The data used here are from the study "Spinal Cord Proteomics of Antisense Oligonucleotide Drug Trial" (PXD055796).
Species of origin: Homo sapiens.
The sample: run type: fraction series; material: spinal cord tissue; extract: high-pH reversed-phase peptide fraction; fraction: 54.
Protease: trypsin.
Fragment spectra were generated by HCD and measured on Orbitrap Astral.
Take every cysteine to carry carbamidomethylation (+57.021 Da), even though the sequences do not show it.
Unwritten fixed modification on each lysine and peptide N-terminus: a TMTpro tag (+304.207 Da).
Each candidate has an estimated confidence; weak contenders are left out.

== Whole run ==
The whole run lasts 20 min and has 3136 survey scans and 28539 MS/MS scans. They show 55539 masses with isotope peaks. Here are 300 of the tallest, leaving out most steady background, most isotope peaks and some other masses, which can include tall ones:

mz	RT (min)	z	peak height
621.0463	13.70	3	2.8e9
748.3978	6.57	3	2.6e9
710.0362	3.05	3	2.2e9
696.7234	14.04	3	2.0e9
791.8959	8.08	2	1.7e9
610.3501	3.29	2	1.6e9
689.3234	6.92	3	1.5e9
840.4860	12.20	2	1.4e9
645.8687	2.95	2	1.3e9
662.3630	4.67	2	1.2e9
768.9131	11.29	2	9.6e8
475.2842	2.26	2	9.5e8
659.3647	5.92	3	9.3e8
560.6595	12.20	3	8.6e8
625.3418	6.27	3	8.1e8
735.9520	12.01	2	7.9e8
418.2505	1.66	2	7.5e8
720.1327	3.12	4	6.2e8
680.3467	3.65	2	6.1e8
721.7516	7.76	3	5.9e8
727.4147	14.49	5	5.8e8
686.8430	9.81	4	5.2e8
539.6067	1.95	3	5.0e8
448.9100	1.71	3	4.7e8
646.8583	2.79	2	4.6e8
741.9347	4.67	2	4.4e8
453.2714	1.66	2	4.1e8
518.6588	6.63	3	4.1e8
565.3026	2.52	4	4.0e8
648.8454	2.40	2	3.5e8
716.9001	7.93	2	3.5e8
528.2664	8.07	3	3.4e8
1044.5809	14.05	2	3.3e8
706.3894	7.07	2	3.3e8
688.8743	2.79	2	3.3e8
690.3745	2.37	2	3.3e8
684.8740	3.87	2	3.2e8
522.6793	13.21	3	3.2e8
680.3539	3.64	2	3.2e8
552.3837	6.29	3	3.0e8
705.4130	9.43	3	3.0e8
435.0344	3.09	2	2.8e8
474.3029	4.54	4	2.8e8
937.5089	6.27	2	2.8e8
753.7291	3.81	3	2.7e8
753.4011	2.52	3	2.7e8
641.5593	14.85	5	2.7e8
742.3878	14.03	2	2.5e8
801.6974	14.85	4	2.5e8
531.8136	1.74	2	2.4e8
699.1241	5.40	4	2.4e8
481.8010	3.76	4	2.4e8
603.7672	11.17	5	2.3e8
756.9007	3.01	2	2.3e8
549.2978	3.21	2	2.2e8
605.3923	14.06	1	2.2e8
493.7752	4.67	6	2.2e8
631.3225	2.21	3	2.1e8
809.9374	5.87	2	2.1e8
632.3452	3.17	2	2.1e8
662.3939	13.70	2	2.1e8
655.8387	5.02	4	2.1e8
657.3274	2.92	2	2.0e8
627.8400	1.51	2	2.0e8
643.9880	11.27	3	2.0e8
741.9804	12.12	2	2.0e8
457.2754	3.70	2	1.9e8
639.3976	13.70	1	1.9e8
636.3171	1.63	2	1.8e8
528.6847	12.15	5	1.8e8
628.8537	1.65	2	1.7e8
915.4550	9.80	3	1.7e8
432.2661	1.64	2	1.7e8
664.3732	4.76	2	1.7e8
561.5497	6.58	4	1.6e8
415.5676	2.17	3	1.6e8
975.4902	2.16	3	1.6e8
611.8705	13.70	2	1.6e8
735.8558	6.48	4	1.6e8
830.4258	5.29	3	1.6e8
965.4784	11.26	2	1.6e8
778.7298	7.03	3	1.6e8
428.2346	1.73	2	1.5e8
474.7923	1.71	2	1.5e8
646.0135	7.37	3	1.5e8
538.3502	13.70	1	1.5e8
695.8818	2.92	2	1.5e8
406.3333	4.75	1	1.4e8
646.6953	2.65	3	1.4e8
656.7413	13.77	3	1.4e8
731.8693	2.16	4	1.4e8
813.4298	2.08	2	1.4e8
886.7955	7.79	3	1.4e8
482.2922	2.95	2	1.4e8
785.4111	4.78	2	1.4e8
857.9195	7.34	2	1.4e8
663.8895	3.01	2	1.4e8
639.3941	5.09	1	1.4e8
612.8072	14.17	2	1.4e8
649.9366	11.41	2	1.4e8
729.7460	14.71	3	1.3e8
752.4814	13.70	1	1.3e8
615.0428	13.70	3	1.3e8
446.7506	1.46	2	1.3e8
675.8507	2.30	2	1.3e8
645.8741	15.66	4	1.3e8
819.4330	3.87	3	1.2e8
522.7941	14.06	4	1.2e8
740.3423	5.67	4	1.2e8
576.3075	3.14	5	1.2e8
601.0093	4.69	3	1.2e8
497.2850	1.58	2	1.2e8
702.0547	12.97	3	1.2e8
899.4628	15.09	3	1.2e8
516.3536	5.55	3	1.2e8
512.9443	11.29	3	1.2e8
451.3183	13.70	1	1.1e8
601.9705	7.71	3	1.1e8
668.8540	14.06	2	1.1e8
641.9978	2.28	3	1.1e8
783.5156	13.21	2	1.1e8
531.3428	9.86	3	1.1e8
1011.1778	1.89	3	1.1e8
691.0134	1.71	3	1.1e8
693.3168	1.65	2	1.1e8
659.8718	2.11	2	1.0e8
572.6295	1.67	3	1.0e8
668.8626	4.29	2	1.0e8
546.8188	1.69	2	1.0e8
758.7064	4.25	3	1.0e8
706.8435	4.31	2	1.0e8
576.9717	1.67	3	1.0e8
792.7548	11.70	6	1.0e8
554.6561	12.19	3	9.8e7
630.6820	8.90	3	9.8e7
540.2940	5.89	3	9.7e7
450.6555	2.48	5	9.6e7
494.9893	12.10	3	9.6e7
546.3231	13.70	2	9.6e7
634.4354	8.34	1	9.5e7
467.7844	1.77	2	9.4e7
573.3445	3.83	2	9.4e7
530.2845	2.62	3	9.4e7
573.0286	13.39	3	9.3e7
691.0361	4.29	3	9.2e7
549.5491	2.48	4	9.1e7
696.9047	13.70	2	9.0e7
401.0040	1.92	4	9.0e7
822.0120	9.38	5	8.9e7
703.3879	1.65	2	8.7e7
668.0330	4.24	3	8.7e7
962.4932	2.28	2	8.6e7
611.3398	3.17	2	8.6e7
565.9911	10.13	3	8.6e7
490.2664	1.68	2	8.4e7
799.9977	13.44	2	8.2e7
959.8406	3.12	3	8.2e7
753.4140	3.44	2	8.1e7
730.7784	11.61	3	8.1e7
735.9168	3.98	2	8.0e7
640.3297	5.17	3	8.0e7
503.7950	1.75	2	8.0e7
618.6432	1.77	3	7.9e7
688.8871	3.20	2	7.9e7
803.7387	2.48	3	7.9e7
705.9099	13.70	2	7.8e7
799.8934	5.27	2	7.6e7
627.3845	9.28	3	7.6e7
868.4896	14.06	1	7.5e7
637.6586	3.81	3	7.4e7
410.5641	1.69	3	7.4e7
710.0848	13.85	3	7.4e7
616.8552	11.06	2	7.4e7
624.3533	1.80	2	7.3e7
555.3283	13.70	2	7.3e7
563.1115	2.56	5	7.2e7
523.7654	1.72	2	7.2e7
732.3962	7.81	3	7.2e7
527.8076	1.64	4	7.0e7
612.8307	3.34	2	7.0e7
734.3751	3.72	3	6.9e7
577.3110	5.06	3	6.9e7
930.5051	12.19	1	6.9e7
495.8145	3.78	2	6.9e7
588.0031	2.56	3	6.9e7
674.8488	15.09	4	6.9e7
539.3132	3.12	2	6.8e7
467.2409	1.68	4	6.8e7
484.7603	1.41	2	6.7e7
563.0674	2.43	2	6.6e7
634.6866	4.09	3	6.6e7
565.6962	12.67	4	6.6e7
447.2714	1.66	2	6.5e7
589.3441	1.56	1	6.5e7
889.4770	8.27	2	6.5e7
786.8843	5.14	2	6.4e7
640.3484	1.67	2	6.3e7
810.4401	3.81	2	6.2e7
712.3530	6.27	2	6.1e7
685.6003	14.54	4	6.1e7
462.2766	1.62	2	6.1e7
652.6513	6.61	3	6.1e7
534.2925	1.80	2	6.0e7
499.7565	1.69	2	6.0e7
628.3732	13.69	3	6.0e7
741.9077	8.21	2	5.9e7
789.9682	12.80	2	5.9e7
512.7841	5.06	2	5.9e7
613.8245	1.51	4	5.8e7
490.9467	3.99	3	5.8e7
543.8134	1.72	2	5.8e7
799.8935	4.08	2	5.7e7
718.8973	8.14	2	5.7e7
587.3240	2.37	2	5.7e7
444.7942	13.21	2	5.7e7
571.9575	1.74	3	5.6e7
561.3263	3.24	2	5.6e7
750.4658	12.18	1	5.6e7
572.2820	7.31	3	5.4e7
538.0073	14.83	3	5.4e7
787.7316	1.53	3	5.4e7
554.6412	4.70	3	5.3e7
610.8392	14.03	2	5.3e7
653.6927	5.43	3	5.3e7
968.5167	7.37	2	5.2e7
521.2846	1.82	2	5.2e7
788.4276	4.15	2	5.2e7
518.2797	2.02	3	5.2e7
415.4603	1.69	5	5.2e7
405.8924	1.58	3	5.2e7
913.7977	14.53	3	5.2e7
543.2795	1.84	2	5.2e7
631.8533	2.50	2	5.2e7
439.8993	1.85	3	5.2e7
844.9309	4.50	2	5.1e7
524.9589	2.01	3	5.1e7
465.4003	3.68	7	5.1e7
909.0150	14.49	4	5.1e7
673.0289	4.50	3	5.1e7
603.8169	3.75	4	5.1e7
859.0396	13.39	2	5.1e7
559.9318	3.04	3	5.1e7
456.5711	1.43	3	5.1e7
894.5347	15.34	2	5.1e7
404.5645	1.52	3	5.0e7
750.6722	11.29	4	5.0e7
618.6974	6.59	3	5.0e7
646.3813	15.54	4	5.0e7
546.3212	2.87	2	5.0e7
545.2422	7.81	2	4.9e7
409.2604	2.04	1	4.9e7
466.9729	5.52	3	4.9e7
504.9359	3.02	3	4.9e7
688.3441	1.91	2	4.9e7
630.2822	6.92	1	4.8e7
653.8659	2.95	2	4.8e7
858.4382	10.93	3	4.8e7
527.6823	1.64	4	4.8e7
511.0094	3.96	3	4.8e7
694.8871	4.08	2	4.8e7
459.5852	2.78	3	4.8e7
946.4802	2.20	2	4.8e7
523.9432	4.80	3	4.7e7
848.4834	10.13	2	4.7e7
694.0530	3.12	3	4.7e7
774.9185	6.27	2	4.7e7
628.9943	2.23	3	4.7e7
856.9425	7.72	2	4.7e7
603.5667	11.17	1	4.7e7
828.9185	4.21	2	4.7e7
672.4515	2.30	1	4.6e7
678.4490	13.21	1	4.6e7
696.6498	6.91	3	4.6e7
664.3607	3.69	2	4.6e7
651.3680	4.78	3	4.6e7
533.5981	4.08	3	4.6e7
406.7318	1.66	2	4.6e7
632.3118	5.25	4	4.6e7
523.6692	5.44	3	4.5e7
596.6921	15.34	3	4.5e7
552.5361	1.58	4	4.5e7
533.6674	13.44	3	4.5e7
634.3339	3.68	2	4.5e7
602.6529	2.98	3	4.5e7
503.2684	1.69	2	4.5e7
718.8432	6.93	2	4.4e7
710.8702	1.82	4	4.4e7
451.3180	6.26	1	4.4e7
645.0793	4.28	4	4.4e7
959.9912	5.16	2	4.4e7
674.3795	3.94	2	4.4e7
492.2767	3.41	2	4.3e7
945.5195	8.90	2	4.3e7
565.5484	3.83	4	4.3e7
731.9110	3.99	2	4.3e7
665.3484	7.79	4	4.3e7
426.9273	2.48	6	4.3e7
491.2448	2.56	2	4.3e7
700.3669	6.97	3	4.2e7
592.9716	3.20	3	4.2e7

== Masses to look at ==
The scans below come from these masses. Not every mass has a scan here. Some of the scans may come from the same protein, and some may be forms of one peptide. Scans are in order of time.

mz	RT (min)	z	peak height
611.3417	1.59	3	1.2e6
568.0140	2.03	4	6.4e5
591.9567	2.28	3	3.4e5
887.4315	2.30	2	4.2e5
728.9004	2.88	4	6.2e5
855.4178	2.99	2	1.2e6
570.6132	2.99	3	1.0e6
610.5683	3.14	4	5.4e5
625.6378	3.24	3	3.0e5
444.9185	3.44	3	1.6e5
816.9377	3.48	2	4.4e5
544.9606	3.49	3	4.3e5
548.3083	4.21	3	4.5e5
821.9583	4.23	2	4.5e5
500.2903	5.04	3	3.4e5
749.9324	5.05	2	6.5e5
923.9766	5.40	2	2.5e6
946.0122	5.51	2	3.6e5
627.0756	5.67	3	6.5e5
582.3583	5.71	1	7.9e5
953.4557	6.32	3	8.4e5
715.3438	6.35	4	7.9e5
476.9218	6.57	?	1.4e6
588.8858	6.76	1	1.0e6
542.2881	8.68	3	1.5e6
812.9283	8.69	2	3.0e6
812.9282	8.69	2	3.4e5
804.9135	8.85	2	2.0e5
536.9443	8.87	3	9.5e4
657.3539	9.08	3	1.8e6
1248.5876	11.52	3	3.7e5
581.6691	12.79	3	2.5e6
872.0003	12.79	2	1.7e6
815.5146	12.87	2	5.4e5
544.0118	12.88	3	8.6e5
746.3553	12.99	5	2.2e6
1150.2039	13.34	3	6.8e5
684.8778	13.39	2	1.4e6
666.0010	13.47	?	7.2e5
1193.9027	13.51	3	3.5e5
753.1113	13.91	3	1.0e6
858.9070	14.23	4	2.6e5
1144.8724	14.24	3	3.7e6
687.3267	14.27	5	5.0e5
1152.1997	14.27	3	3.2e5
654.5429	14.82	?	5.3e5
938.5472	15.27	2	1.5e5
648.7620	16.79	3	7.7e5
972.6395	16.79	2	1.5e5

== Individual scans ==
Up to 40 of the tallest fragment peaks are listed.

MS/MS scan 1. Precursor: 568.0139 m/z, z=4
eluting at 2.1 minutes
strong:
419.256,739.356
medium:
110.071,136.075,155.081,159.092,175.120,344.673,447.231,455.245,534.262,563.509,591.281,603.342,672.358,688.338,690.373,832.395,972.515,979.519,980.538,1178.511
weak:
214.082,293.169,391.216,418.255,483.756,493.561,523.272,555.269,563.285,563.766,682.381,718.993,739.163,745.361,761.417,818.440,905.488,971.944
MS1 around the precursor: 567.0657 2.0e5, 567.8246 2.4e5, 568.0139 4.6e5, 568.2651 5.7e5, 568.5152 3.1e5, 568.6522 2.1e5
Annotation: 155.08 internal GP, 159.09 W immonium, 175.12 y1, 344.67 y7(2+), 419.26 b1, 447.23 y4, 534.26 y5, 563.51 precursor-18(4+), 563.77 precursor-17(4+), 591.28 y6, 603.34 b3, 672.36 b4-18, 688.34 y7, 690.37 b4, 745.36 y8, 761.42 b5, 818.44 b6, 832.40 y9, 1178.51 y13
Peptide call: NPSSAGSWN[+0.9840]SGSSGPGSTGNR (prob. 0.90)

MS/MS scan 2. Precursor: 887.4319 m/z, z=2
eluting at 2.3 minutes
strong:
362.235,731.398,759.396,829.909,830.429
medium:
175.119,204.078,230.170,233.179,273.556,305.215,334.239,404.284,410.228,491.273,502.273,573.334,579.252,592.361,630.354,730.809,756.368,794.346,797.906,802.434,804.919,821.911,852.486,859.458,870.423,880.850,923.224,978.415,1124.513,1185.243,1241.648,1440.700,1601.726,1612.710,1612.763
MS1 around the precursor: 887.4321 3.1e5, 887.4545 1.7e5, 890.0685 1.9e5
Annotation: 175.12 y1, 305.22 whole tag, 404.28 b1, 579.25 y5, 592.36 b3, 794.35 y7
Peptide call: VTSVSSDSQTGMDR (prob. 0.90)

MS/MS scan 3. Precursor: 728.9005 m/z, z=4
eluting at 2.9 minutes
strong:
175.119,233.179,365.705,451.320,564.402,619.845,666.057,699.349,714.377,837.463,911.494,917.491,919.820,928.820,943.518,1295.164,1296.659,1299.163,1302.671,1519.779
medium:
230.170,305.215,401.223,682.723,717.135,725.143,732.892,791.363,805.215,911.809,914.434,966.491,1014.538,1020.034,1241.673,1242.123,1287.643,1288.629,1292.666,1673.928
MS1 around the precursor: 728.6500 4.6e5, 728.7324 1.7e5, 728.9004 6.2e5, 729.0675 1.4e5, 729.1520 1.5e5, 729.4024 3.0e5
Annotation: 175.12 y1, 305.22 whole tag, 619.85 b6(2+), 714.38 y6, 732.89 b8(2+), 837.46 y12(2+), 966.49 y14(2+)
Peptide call: KGGEEEPEATKEPLEAER picked at isotope +1 (prob. 0.85)

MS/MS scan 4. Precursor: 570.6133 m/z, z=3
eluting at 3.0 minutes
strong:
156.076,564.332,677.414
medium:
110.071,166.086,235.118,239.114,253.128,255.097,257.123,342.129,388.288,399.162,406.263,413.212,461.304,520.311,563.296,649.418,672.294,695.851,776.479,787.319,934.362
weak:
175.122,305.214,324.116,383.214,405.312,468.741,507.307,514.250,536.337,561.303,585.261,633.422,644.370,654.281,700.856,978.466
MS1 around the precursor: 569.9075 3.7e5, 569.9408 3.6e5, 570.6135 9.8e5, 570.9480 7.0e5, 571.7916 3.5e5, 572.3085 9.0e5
Annotation: 110.07 H immonium, 156.08 y1, 239.11 y2-18, 257.12 y2, 305.21 whole tag, 406.26 b1, 413.21 y4, 507.31 b2, 536.34 a3, 564.33 b3, 585.26 y6, 649.42 a4, 654.28 y7-18, 672.29 y7, 677.41 b4, 776.48 b5, 787.32 y8, 934.36 y9
Peptide call: TTGIVM[+15.9949]DSGDGVTH (prob. 0.99)

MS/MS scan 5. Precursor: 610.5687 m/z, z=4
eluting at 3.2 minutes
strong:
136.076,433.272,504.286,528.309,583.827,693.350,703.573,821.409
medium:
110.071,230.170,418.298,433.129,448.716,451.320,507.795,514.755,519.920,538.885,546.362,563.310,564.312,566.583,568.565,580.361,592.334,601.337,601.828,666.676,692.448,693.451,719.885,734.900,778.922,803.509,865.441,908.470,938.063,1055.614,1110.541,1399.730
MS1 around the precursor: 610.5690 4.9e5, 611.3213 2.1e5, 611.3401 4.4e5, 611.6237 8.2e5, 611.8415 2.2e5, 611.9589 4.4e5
Annotation: 110.07 H immonium, 136.08 Y immonium, 433.27 b1, 451.32 y1, 528.31 y6(2+), 564.31 b2, 580.36 y2, 583.83 y7-18(2+), 693.35 b3, 693.45 y3, 719.89 y9-17(2+), 821.41 b4, 865.44 y11-17(2+), 1055.61 y6
Peptide call: QMEQYRDQ[+0.9840]PQHLEK (prob. 0.85)

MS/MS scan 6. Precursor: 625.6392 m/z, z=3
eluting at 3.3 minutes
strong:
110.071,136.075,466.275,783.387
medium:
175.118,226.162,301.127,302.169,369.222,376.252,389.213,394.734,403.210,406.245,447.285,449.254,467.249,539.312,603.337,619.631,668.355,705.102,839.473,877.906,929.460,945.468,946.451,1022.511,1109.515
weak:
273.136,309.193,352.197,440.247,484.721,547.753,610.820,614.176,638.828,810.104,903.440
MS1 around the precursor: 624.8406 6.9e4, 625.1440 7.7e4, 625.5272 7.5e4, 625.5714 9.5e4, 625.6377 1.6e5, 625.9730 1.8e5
Annotation: 110.07 H immonium, 136.08 Y immonium, 175.12 y1, 273.14 internal YH-28, 301.13 internal YH, 302.17 y5(2+), 352.20 y3-17, 369.22 y3, 376.25 b1, 449.25 y4-17, 466.28 y4, 539.31 b2, 603.34 y5, 619.63 precursor-18(3+), 668.36 b3, 783.39 b4, 929.46 y7, 946.45 b5, 1109.52 b6
Peptide call: AYEDYYYHPPPR (prob. 0.99)

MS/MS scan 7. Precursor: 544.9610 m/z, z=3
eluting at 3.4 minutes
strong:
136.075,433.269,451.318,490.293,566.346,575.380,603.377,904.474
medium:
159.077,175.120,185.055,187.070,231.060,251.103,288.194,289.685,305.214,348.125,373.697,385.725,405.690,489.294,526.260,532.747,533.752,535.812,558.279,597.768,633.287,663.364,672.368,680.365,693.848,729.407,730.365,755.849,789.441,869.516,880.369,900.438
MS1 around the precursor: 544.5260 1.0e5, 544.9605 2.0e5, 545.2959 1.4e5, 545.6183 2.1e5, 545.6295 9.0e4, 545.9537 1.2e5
Annotation: 136.08 Y immonium, 159.08 internal AD-28, 187.07 internal AD, 231.06 internal DD, 305.21 whole tag, 433.27 b1, 451.32 y1, 490.29 b2, 566.35 y2, 575.38 a3, 603.38 b3, 729.41 y3, 789.44 b5, 904.47 b6
Peptide call: QGIADDYDK (prob. 0.99)

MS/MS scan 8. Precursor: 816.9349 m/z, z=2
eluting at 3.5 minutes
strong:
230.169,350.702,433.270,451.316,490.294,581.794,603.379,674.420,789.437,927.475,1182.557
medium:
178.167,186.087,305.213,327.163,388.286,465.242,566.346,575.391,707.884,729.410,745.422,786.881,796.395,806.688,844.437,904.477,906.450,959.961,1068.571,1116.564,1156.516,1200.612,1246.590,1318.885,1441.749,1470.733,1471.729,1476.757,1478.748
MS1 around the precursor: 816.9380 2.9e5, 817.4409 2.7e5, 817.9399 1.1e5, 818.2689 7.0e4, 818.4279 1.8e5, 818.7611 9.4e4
The same neutral mass as scan 7, in a different charge state and at about the same time. The peaks in common include that scan's b1, b2, b3, b5, b6, y1, y2 and y3.
Annotation: 305.21 whole tag, 433.27 b1, 451.32 y1, 490.29 b2, 566.35 y2, 575.39 a3, 603.38 b3, 674.42 b4, 729.41 y3, 789.44 b5, 844.44 y4, 904.48 b6, 1182.56 b8, 1200.61 y8
Peptide call: QGIADDYDK (prob. 0.99)

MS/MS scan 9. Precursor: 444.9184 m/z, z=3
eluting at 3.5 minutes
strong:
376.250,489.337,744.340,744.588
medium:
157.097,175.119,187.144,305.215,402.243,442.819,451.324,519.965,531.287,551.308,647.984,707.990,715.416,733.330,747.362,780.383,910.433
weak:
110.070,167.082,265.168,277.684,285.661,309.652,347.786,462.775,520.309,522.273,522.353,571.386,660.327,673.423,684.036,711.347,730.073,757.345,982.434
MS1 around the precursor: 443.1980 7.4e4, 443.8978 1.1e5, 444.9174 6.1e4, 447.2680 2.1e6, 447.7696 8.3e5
Annotation: 175.12 y1, 305.22 whole tag, 376.25 b1, 402.24 y3, 489.34 b2, 531.29 y4, 660.33 y5, 673.42 b4, 747.36 y6
Peptide call: ALPSEELNR (prob. 0.99)

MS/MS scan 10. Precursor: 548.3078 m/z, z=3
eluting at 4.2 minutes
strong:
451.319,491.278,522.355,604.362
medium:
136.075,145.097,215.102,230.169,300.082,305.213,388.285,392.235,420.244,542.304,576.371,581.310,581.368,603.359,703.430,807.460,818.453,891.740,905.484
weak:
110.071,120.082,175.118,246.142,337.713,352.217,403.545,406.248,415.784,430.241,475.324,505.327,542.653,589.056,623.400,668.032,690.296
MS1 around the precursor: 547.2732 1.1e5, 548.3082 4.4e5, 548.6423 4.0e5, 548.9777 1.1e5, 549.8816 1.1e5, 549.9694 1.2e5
Annotation: 215.10 internal VD, 305.21 whole tag, 451.32 y1, 491.28 b2, 505.33 y2-17, 522.36 y2, 542.30 precursor-18(3+), 576.37 a3, 604.36 b3, 623.40 y3, 703.43 b4, 807.46 y5-18, 818.45 b5, 905.48 b6
Peptide call: ADIVDSDTAK (prob. 0.99)

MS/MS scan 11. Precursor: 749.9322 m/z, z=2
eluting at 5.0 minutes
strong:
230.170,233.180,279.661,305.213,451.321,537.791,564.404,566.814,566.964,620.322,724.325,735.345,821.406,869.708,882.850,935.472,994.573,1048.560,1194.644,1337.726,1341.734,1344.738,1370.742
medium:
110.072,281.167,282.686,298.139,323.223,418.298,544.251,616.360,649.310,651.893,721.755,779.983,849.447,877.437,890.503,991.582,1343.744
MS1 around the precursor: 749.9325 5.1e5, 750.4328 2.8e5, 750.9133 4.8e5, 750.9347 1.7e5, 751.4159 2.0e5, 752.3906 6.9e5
Annotation: 305.21 whole tag, 451.32 y1, 564.40 y2, 620.32 b3, 735.35 b4, 935.47 b6, 994.57 y6, 1048.56 b7
Peptide call: AEDDSILK (prob. 0.98)

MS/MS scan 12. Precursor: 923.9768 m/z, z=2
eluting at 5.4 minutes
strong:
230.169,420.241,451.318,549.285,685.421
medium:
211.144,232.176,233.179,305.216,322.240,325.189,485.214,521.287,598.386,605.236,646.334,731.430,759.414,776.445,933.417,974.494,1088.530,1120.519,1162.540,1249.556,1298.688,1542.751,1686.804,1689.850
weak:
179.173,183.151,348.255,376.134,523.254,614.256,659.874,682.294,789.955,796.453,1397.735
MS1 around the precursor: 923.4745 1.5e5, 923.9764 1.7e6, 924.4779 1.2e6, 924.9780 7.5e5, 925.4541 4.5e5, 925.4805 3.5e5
Annotation: 183.15 internal PI-28, 211.14 internal PI, 305.22 whole tag, 420.24 b1, 451.32 y1, 485.21 internal PINC, 521.29 a2, 549.29 b2, 598.39 y2, 614.26 internal PINCE, 646.33 b3, 685.42 y3, 759.41 b4, 796.45 y4-18, 974.49 y5, 1088.53 y6, 1162.54 b7, 1249.56 b8, 1298.69 y8
Peptide call: DEPINCESFK (prob. 0.99)

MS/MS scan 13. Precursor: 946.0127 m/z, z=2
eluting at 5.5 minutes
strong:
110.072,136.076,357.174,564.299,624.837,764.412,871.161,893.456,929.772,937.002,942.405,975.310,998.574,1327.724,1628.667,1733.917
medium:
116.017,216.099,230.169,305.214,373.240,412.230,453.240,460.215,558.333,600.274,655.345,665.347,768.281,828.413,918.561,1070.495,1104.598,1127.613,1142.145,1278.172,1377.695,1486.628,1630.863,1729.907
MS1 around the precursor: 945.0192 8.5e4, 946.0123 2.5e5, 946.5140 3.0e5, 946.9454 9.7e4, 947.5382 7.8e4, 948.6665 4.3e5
Annotation: 305.21 whole tag, 357.17 internal EVQ, 558.33 y5, 564.30 b3, 655.35 y6-17, 665.35 b4, 764.41 b5, 893.46 b6, 937.00 precursor-18(2+), 998.57 y9, 1127.61 y10, 1327.72 y12
Peptide call: SGDTVEVQVNGNLVR (prob. 0.90)

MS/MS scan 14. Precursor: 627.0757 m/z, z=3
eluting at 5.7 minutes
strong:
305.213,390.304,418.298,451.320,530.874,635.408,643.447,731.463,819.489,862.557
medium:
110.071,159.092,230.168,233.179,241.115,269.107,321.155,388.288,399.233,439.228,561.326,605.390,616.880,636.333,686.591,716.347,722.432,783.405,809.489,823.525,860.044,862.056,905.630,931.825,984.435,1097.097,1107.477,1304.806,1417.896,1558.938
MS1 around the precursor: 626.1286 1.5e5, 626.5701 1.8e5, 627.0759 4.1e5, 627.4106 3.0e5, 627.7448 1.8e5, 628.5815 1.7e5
Annotation: 305.21 whole tag, 390.30 a1, 418.30 b1, 451.32 y1, 530.87 b4(2+), 635.41 y3, 643.45 internal PLK, 722.43 y4, 731.46 y8(2+), 819.49 y5
Peptide call: IPLKPSPSK (prob. 0.80)

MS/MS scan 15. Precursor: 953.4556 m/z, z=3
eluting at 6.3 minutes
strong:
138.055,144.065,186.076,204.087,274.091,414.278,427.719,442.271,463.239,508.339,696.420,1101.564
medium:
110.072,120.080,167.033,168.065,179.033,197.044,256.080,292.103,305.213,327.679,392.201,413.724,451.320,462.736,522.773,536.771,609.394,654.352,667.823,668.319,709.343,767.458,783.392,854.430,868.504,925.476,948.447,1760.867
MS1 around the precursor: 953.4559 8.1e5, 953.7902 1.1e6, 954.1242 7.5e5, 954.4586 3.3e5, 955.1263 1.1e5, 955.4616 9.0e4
Annotation: 110.07 H immonium, 120.08 F immonium, 138.06 HexNAc fragment, 144.07 HexNAc fragment, 168.07 HexNAc-2H2O, 186.08 HexNAc-H2O, 204.09 HexNAc, 274.09 NeuAc-H2O, 292.10 NeuAc, 305.21 whole tag, 327.68 b3(2+), 392.20 b4(2+), 414.28 a1, 427.72 b5(2+), 442.27 b1, 451.32 y1, 463.24 b6(2+), 508.34 y2, 536.77 b7(2+), 609.39 y3, 654.35 b3, 667.82 b9(2+), 696.42 y4, 709.34 b10-18(2+), 767.46 y5, 783.39 b4, 854.43 b5, 868.50 y6, 925.48 b6, 1101.56 Y0(2+), 1760.87 y14
Peptide call: HPDEAAFFDTASTGK with O-linked sugar of composition HexNAc1Hex1NeuAc1 (+656.228 Da) (unlocalised) (prob. 0.90)

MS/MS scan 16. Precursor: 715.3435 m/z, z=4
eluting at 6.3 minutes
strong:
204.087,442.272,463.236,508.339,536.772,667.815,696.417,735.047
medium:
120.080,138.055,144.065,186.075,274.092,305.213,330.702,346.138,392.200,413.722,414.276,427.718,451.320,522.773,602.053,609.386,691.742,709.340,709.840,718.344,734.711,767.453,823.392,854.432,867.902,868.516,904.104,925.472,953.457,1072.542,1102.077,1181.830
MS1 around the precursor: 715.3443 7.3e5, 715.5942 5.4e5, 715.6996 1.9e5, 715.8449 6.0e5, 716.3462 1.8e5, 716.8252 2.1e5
Annotation: 120.08 F immonium, 138.06 HexNAc fragment, 144.07 HexNAc fragment, 186.08 HexNAc-H2O, 204.09 HexNAc, 274.09 NeuAc-H2O, 305.21 whole tag, 392.20 b4(2+), 414.28 a1, 427.72 b5(2+), 442.27 b1, 451.32 y1, 463.24 b6(2+), 508.34 y2, 536.77 b7(2+), 602.05 Y1(4+), 609.39 y3, 667.82 b9(2+), 696.42 y4, 709.34 b10-18(2+), 709.84 b10-18(2+) isotope, 718.34 b10(2+), 734.71 Y0(3+), 735.05 Y0(3+) isotope, 767.45 y5, 823.39 y13-18(2+), 854.43 b5, 868.52 y6, 925.47 b6, 953.46 precursor(3+), 1072.54 b7
Peptide call: HPDEAAFFDTASTGK with O-linked sugar of composition HexNAc1Hex1NeuAc1 (+656.228 Da); the site is not settled (prob. 0.90)

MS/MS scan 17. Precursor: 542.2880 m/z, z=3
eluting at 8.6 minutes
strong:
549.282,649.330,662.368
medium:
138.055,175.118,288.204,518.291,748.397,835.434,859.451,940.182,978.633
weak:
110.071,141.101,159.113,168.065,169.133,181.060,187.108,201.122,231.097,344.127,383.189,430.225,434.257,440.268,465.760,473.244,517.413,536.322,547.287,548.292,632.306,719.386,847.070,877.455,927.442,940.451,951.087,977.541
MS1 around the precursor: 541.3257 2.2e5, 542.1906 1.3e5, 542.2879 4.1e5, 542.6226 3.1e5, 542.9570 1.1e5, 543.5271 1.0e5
Annotation: 159.11 internal SV-28, 175.12 y1, 187.11 internal SV, 231.10 internal TE, 288.20 y2, 434.26 b1, 473.24 y8-18(2+), 518.29 y4, 549.28 b2, 632.31 y5-17, 649.33 y5, 662.37 b3, 748.40 y6, 835.43 y7, 859.45 b5-18, 877.46 b5
Peptide call: EDIQSVMTEIR (prob. 0.99)

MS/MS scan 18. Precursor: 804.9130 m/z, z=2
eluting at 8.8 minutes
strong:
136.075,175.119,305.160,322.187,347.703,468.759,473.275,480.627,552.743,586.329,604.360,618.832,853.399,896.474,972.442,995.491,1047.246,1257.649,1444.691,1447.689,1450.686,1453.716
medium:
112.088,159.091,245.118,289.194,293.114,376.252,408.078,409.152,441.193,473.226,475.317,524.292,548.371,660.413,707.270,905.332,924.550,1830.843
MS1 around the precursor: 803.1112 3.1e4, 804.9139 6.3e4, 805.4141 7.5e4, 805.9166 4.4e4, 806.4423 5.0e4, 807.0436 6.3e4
Annotation: 112.09 R-17 immonium, 136.08 Y immonium, 175.12 y1, 305.16 y2-17, 322.19 y2, 376.25 b1, 475.32 b2, 604.36 b3, 896.47 b5
Peptide call: AVEEYVYEFR (prob. 0.99)

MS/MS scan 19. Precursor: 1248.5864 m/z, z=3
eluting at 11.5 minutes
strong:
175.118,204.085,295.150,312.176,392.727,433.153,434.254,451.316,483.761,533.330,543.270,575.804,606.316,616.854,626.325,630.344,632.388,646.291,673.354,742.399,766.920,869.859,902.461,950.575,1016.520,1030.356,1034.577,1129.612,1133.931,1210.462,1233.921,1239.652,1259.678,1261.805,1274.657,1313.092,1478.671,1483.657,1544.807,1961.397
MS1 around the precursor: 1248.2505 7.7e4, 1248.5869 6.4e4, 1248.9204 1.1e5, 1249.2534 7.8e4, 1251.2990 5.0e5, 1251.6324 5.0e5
Annotation: 175.12 y1, 295.15 y2-17, 312.18 y2, 433.15 internal TSED, 434.25 b1, 533.33 b2, 606.32 y11-17(2+), 632.39 b3, 1483.66 b11
Peptide call: EVVTSEDGSDCPEAM[+15.9949]DLGTLSGIGTLDGFRHR picked at isotope +2 (prob. 0.45); or EVVTSEDGSDCP[+15.9949]EAMDLGTLSGIGTLDGFRHR picked at isotope +2 (prob. 0.15)
These differ only in where the modification sits.

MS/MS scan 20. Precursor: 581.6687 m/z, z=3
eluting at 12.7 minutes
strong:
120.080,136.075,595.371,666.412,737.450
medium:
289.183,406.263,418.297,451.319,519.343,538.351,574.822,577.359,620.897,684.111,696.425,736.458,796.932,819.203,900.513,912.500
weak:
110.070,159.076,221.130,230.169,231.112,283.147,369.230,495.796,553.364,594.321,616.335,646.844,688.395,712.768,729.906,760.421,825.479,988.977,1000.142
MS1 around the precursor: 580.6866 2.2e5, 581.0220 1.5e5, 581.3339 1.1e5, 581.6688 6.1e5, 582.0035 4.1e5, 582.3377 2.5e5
Annotation: 120.08 F immonium, 136.08 Y immonium, 159.08 internal TG, 289.18 y3-18(2+), 406.26 b1, 451.32 y1, 519.34 b2, 538.35 y2, 577.36 y3-18, 595.37 y3, 666.41 b3, 696.43 y4, 737.45 b4, 825.48 y5-18, 900.51 b5
Peptide call: TIFAYFTGSK (prob. 0.99)

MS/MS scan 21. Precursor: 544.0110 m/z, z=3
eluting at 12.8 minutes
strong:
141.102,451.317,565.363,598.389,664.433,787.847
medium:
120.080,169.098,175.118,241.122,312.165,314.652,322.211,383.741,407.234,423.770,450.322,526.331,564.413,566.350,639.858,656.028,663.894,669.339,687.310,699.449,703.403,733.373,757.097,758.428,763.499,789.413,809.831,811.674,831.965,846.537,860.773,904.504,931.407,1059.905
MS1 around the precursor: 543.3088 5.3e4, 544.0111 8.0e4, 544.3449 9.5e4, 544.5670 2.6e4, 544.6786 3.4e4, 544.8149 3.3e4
Annotation: 120.08 F immonium, 383.74 y4(2+), 451.32 y1, 565.36 b2, 598.39 y2, 664.43 b3, 763.50 b4, 846.54 b5-18
Peptide call: FIVVTPAFK (prob. 0.99)

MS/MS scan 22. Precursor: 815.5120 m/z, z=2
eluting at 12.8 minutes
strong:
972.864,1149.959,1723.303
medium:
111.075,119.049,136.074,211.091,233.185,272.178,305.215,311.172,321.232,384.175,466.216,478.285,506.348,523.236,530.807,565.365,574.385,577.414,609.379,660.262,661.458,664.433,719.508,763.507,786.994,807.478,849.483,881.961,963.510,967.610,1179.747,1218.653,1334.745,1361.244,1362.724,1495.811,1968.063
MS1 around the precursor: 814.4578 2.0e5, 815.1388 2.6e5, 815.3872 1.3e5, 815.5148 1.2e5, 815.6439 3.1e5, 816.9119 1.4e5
The same neutral mass as scan 21, in a different charge state and at about the same time. Shared peaks include that scan's b2, b3 and b4.
Annotation: 305.22 whole tag, 565.37 b2, 664.43 b3, 763.51 b4
Peptide call: FIVVTPAFK (prob. 0.90)

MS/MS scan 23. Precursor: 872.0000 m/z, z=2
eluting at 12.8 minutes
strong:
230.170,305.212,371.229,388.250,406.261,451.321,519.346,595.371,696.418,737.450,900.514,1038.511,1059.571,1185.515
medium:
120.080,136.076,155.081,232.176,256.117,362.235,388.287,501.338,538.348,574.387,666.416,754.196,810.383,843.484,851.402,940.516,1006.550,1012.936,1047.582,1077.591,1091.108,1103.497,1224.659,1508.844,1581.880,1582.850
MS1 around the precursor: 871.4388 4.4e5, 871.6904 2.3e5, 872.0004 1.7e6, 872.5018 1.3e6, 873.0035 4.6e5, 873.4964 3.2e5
Same neutral mass as scan 20, in a different charge state and at about the same time. Shared peaks include scan 20's b2, b3, b4, b5, y1, y2, y3 and y4.
Annotation: 120.08 F immonium, 136.08 Y immonium, 305.21 whole tag, 406.26 b1, 451.32 y1, 501.34 b2-18, 519.35 b2, 538.35 y2, 595.37 y3, 666.42 b3, 696.42 y4, 737.45 b4, 843.48 y5, 900.51 b5, 1006.55 y6, 1047.58 b6, 1059.57 y7-18, 1077.59 y7, 1224.66 y8
Peptide call: TIFAYFTGSK (prob. 0.99)

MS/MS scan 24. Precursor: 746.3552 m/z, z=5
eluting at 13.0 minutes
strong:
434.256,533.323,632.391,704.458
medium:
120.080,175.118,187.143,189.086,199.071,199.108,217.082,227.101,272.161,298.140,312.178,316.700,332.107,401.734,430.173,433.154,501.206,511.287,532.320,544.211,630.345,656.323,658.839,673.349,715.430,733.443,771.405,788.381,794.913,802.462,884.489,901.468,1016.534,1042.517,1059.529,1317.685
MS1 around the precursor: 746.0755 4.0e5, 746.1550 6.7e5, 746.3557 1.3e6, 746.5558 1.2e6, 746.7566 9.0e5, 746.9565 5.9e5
Annotation: 120.08 F immonium, 175.12 y1, 189.09 internal TS, 199.07 internal SE-18, 199.11 internal PE-28, 217.08 internal SE, 227.10 internal PE, 272.16 internal LGT, 298.14 internal PEA, 312.18 y2, 332.11 internal SED, 433.15 internal TSED, 434.26 b1, 533.32 b2, 632.39 b3, 715.43 b4-18, 733.44 b4, 802.46 b5-18
Peptide call: EVVTSEDGSDCPEAMDLGTLSGIGTLDGFRHR picked at isotope +2 (prob. 0.60)

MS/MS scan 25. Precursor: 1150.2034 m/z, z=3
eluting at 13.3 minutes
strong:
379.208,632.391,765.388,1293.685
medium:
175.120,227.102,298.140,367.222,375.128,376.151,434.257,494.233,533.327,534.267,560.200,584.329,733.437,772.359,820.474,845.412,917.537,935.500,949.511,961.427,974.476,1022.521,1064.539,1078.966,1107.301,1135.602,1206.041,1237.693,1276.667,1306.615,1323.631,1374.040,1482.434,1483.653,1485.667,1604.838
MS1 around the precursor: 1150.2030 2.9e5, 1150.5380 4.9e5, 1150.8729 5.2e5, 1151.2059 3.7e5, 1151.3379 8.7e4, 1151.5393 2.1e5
Annotation: 175.12 y1, 227.10 internal PE, 298.14 internal PEA, 376.15 internal M[+15.9949]DL, 379.21 y3, 434.26 b1, 494.23 y4, 533.33 b2, 560.20 internal PEAM[+15.9949]D, 632.39 b3, 733.44 b4, 765.39 y7, 820.47 b5, 935.50 y9, 949.51 b6, 974.48 y19-18(2+), 1022.52 y10, 1064.54 b7, 1135.60 y11, 1276.67 y13-17, 1293.69 y13, 1323.63 b10, 1483.65 b11
Peptide call: EVVTSEDGSDCPEAM[+15.9949]DLGTLSGIGTLDGFR (prob. 0.99)

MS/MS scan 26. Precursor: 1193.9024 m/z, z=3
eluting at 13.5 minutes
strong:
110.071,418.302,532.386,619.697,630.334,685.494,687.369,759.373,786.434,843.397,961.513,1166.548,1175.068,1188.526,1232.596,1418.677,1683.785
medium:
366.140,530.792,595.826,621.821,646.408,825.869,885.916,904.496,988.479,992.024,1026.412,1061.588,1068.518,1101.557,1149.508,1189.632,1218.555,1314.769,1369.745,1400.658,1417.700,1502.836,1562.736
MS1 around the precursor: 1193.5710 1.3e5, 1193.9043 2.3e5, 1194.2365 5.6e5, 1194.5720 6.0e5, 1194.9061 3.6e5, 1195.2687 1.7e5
Annotation: 110.07 H immonium, 418.30 b1, 630.33 y5, 646.41 b3, 759.37 y6, 843.40 y7-17, 904.50 b5, 961.51 b6, 988.48 y8, 1101.56 y9, 1189.63 b8, 1232.60 y10, 1400.66 y12-17, 1417.70 y12, 1683.79 y14
Peptide call: IIDEEGVESINDMFHENAMLQTENNNLR (prob. 0.90)

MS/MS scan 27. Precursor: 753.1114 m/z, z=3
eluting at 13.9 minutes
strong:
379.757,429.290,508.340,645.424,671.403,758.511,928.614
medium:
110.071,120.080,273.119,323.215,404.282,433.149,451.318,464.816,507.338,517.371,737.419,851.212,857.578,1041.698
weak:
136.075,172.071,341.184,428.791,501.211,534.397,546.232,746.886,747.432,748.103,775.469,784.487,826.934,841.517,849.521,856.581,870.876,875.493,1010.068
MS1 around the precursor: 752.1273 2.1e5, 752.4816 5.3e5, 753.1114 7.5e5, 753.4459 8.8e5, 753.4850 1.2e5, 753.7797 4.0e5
Annotation: 136.08 Y immonium, 172.07 internal NG, 273.12 internal TNG, 404.28 b1, 433.15 internal CTNG, 451.32 y1, 508.34 y2, 517.37 b2, 645.42 b3, 671.40 y3, 747.43 precursor-17(3+), 758.51 b4, 784.49 y4, 841.52 y5, 857.58 b5, 928.61 b6, 1041.70 b7
Peptide call: VLQIVAICTNGLYGK (prob. 0.99)

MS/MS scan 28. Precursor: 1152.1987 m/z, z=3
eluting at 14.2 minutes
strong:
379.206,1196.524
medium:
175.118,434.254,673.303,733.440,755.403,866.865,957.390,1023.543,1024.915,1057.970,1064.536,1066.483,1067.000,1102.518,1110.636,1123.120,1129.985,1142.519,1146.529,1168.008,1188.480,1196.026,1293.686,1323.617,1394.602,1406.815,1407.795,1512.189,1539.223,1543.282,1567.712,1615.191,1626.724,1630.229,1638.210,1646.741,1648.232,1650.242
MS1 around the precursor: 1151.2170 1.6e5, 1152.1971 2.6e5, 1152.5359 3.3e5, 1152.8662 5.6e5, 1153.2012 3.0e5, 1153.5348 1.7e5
Annotation: 175.12 y1, 379.21 y3, 434.25 b1, 733.44 b4, 1057.97 y20-17(2+), 1064.54 b7, 1066.48 y20(2+), 1146.53 precursor-17(3+), 1196.03 y23(2+), 1196.52 y23(2+) isotope, 1323.62 b10
Peptide call: EVVTSEDGSDCPEAMDLGTLSGIGTLDGFR, carrying a sodium ion in place of a proton (+21.982 Da) at an undetermined site (prob. 0.40)

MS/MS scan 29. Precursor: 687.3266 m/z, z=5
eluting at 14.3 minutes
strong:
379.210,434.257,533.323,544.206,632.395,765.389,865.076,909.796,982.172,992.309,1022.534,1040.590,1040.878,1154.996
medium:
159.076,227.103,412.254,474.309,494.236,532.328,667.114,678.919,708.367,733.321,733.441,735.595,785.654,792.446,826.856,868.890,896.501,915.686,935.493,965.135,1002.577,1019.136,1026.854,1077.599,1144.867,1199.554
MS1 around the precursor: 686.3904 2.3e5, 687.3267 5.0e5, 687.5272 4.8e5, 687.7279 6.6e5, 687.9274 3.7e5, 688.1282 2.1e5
Compared with scan 25, the neutral mass is about 15.99 Da lighter. Shared peaks include that scan's b2, b3, b4, y3, y4, y7, y9 and y10.
Annotation: 379.21 y3, 434.26 b1, 494.24 y4, 533.32 b2, 544.21 internal PEAMD, 632.40 b3, 708.37 y6, 733.44 b4, 765.39 y7, 935.49 y9, 1022.53 y10
Peptide call: EVVTSEDGSDCPEAMDLGTLSGIGTLDGFR (prob. 0.90)

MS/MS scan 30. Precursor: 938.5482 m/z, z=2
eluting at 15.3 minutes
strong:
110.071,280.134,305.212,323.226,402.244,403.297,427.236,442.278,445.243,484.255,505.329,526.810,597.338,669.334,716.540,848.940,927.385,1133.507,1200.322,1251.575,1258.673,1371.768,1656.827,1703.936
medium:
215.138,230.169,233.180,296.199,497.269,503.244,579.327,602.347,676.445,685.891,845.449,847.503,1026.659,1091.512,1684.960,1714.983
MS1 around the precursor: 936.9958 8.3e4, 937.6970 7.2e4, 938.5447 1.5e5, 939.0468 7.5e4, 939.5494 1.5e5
Annotation: 305.21 whole tag, 505.33 b2, 1258.67 y8, 1371.77 y9
Peptide call: LSIRCGGYTLK (prob. 0.25)

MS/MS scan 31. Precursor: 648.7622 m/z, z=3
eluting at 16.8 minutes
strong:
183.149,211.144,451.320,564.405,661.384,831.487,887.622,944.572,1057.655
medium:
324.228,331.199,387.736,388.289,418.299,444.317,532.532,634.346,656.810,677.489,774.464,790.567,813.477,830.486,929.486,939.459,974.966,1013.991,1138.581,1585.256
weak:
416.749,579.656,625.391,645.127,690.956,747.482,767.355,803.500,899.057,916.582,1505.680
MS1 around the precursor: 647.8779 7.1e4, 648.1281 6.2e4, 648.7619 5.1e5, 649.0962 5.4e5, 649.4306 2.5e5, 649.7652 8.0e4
Annotation: 183.15 internal LP-28, 211.14 internal LP, 324.23 internal LLP, 418.30 b1, 444.32 y5(2+), 451.32 y1, 564.41 y2, 661.38 b3, 677.49 y3, 774.46 b4, 790.57 y4, 813.48 b5-18, 831.49 b5, 887.62 y5, 916.58 a6, 944.57 b6, 1057.66 b7
Peptide call: LNELGLLPLLLK (prob. 0.99)

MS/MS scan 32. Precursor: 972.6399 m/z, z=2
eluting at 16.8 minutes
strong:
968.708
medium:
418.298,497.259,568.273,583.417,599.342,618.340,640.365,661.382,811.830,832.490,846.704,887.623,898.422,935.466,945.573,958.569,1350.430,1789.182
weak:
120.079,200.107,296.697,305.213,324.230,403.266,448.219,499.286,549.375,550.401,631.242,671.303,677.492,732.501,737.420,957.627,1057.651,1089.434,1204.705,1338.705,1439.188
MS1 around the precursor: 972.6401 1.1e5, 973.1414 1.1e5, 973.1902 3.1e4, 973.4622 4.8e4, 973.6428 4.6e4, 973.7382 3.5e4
Same neutral mass as scan 31, at another charge and at about the same time. Recurring here: scan 31's b1, b3, b7, y3 and y5.
Annotation: 305.21 whole tag, 418.30 b1, 661.38 b3, 677.49 y3, 887.62 y5, 1057.65 b7
Peptide call: LNELGLLPLLLK (prob. 0.90)

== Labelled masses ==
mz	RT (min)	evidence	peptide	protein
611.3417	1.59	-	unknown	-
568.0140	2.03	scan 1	NPSSAGSWN[+0.9840]SGSSGPGSTGNR	FGA
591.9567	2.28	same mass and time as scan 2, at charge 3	VTSVSSDSQTGMDR	PTPRZ1
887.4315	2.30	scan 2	VTSVSSDSQTGMDR	PTPRZ1
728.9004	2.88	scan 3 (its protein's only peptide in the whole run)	KGGEEEPEATKEPLEAER picked at isotope +1	PALM3 (rests on one peptide)
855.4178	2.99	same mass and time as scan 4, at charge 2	TTGIVM[+15.9949]DSGDGVTH	ACTG1 (or a close relative)
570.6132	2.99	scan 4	TTGIVM[+15.9949]DSGDGVTH	ACTG1 (or a close relative)
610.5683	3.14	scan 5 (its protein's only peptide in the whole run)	QMEQYRDQ[+0.9840]PQHLEK	PLEKHA7 (rests on one peptide)
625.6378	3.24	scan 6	AYEDYYYHPPPR	HNRNPR
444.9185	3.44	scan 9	ALPSEELNR	EIF4G1
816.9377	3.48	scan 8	QGIADDYDK	EIF1B (or a close relative)
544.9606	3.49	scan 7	QGIADDYDK	EIF1B (or a close relative)
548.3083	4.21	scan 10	ADIVDSDTAK	BLTP1
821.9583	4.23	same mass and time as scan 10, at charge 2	ADIVDSDTAK	BLTP1
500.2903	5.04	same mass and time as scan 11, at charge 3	AEDDSILK	ATP5ME
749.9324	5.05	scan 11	AEDDSILK	ATP5ME
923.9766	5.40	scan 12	DEPINCESFK	PTPRZ1
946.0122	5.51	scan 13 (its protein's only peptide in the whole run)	SGDTVEVQVNGNLVR	SLC30A1 (rests on one peptide)
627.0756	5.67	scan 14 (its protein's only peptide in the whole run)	IPLKPSPSK (uncertain)	PIP5K1A (or a close relative), if the peptide is right (rests on one peptide)
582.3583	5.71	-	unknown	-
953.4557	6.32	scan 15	HPDEAAFFDTASTGK and O-linked sugar of composition HexNAc1Hex1NeuAc1 (+656.228 Da), position not fixed by the fragments	FGA
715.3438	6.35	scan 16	HPDEAAFFDTASTGK with O-linked sugar of composition HexNAc1Hex1NeuAc1 (+656.228 Da); the site is not settled	FGA
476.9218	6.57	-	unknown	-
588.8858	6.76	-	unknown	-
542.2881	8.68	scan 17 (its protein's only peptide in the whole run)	EDIQSVMTEIR	COPB1 (rests on one peptide)
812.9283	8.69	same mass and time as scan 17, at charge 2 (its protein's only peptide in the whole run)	EDIQSVMTEIR	COPB1 (rests on one peptide)
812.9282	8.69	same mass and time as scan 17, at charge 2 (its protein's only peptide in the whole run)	EDIQSVMTEIR	COPB1 (rests on one peptide)
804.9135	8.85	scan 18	AVEEYVYEFR	HSPH1
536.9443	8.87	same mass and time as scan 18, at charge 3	AVEEYVYEFR	HSPH1
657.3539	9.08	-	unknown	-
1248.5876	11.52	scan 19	EVVTSEDGSDCPEAM[+15.9949]DLGTLSGIGTLDGFRHR picked at isotope +2 (only a guess)	FGA, if the peptide is right
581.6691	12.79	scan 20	TIFAYFTGSK	TXNDC17
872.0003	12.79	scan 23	TIFAYFTGSK	TXNDC17
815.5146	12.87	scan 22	FIVVTPAFK	BLTP1
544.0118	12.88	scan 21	FIVVTPAFK	BLTP1
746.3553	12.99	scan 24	EVVTSEDGSDCPEAMDLGTLSGIGTLDGFRHR picked at isotope +2 (uncertain)	FGA, if the peptide is right
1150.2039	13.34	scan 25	EVVTSEDGSDCPEAM[+15.9949]DLGTLSGIGTLDGFR	FGA
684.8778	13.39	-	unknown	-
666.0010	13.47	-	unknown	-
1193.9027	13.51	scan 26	IIDEEGVESINDMFHENAMLQTENNNLR	KIF21A
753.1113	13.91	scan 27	VLQIVAICTNGLYGK	PTPRZ1
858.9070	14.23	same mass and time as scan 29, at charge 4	EVVTSEDGSDCPEAMDLGTLSGIGTLDGFR	FGA
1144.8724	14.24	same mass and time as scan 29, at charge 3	EVVTSEDGSDCPEAMDLGTLSGIGTLDGFR	FGA
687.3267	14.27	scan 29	EVVTSEDGSDCPEAMDLGTLSGIGTLDGFR	FGA
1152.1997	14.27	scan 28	EVVTSEDGSDCPEAMDLGTLSGIGTLDGFR, carrying a sodium ion in place of a proton (+21.982 Da) at an undetermined site (only a guess)	FGA, if the peptide is right
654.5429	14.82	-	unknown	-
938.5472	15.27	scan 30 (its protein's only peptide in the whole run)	LSIRCGGYTLK (only a guess)	SP100, if the peptide is right (rests on one peptide)
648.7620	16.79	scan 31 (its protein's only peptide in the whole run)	LNELGLLPLLLK	SMUG1 (rests on one peptide)
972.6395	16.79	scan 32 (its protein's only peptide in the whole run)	LNELGLLPLLLK	SMUG1 (rests on one peptide)

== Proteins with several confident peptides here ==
- Scans 1, 15, 16, 25 and 29: 3 peptides of Fibrinogen alpha chain (FGA, P02671). These scans cover residues 288-308, 481-510 and 513-527 of its 866 residues. Scans 19, 24 and 28 may belong here too.
- Scans 2, 12 and 27: 3 peptides of Receptor-type tyrosine-protein phosphatase zeta (PTPRZ1, P23471). These scans cover residues 385-399, 1487-1500 and 2139-2148 of its 2315 residues.
- Scans 10, 21 and 22: 2 peptides of Bridge-like lipid transfer protein family member 1 (BLTP1, Q2LD37). These scans cover residues 2150-2158 and 2480-2489 of its 5005 residues.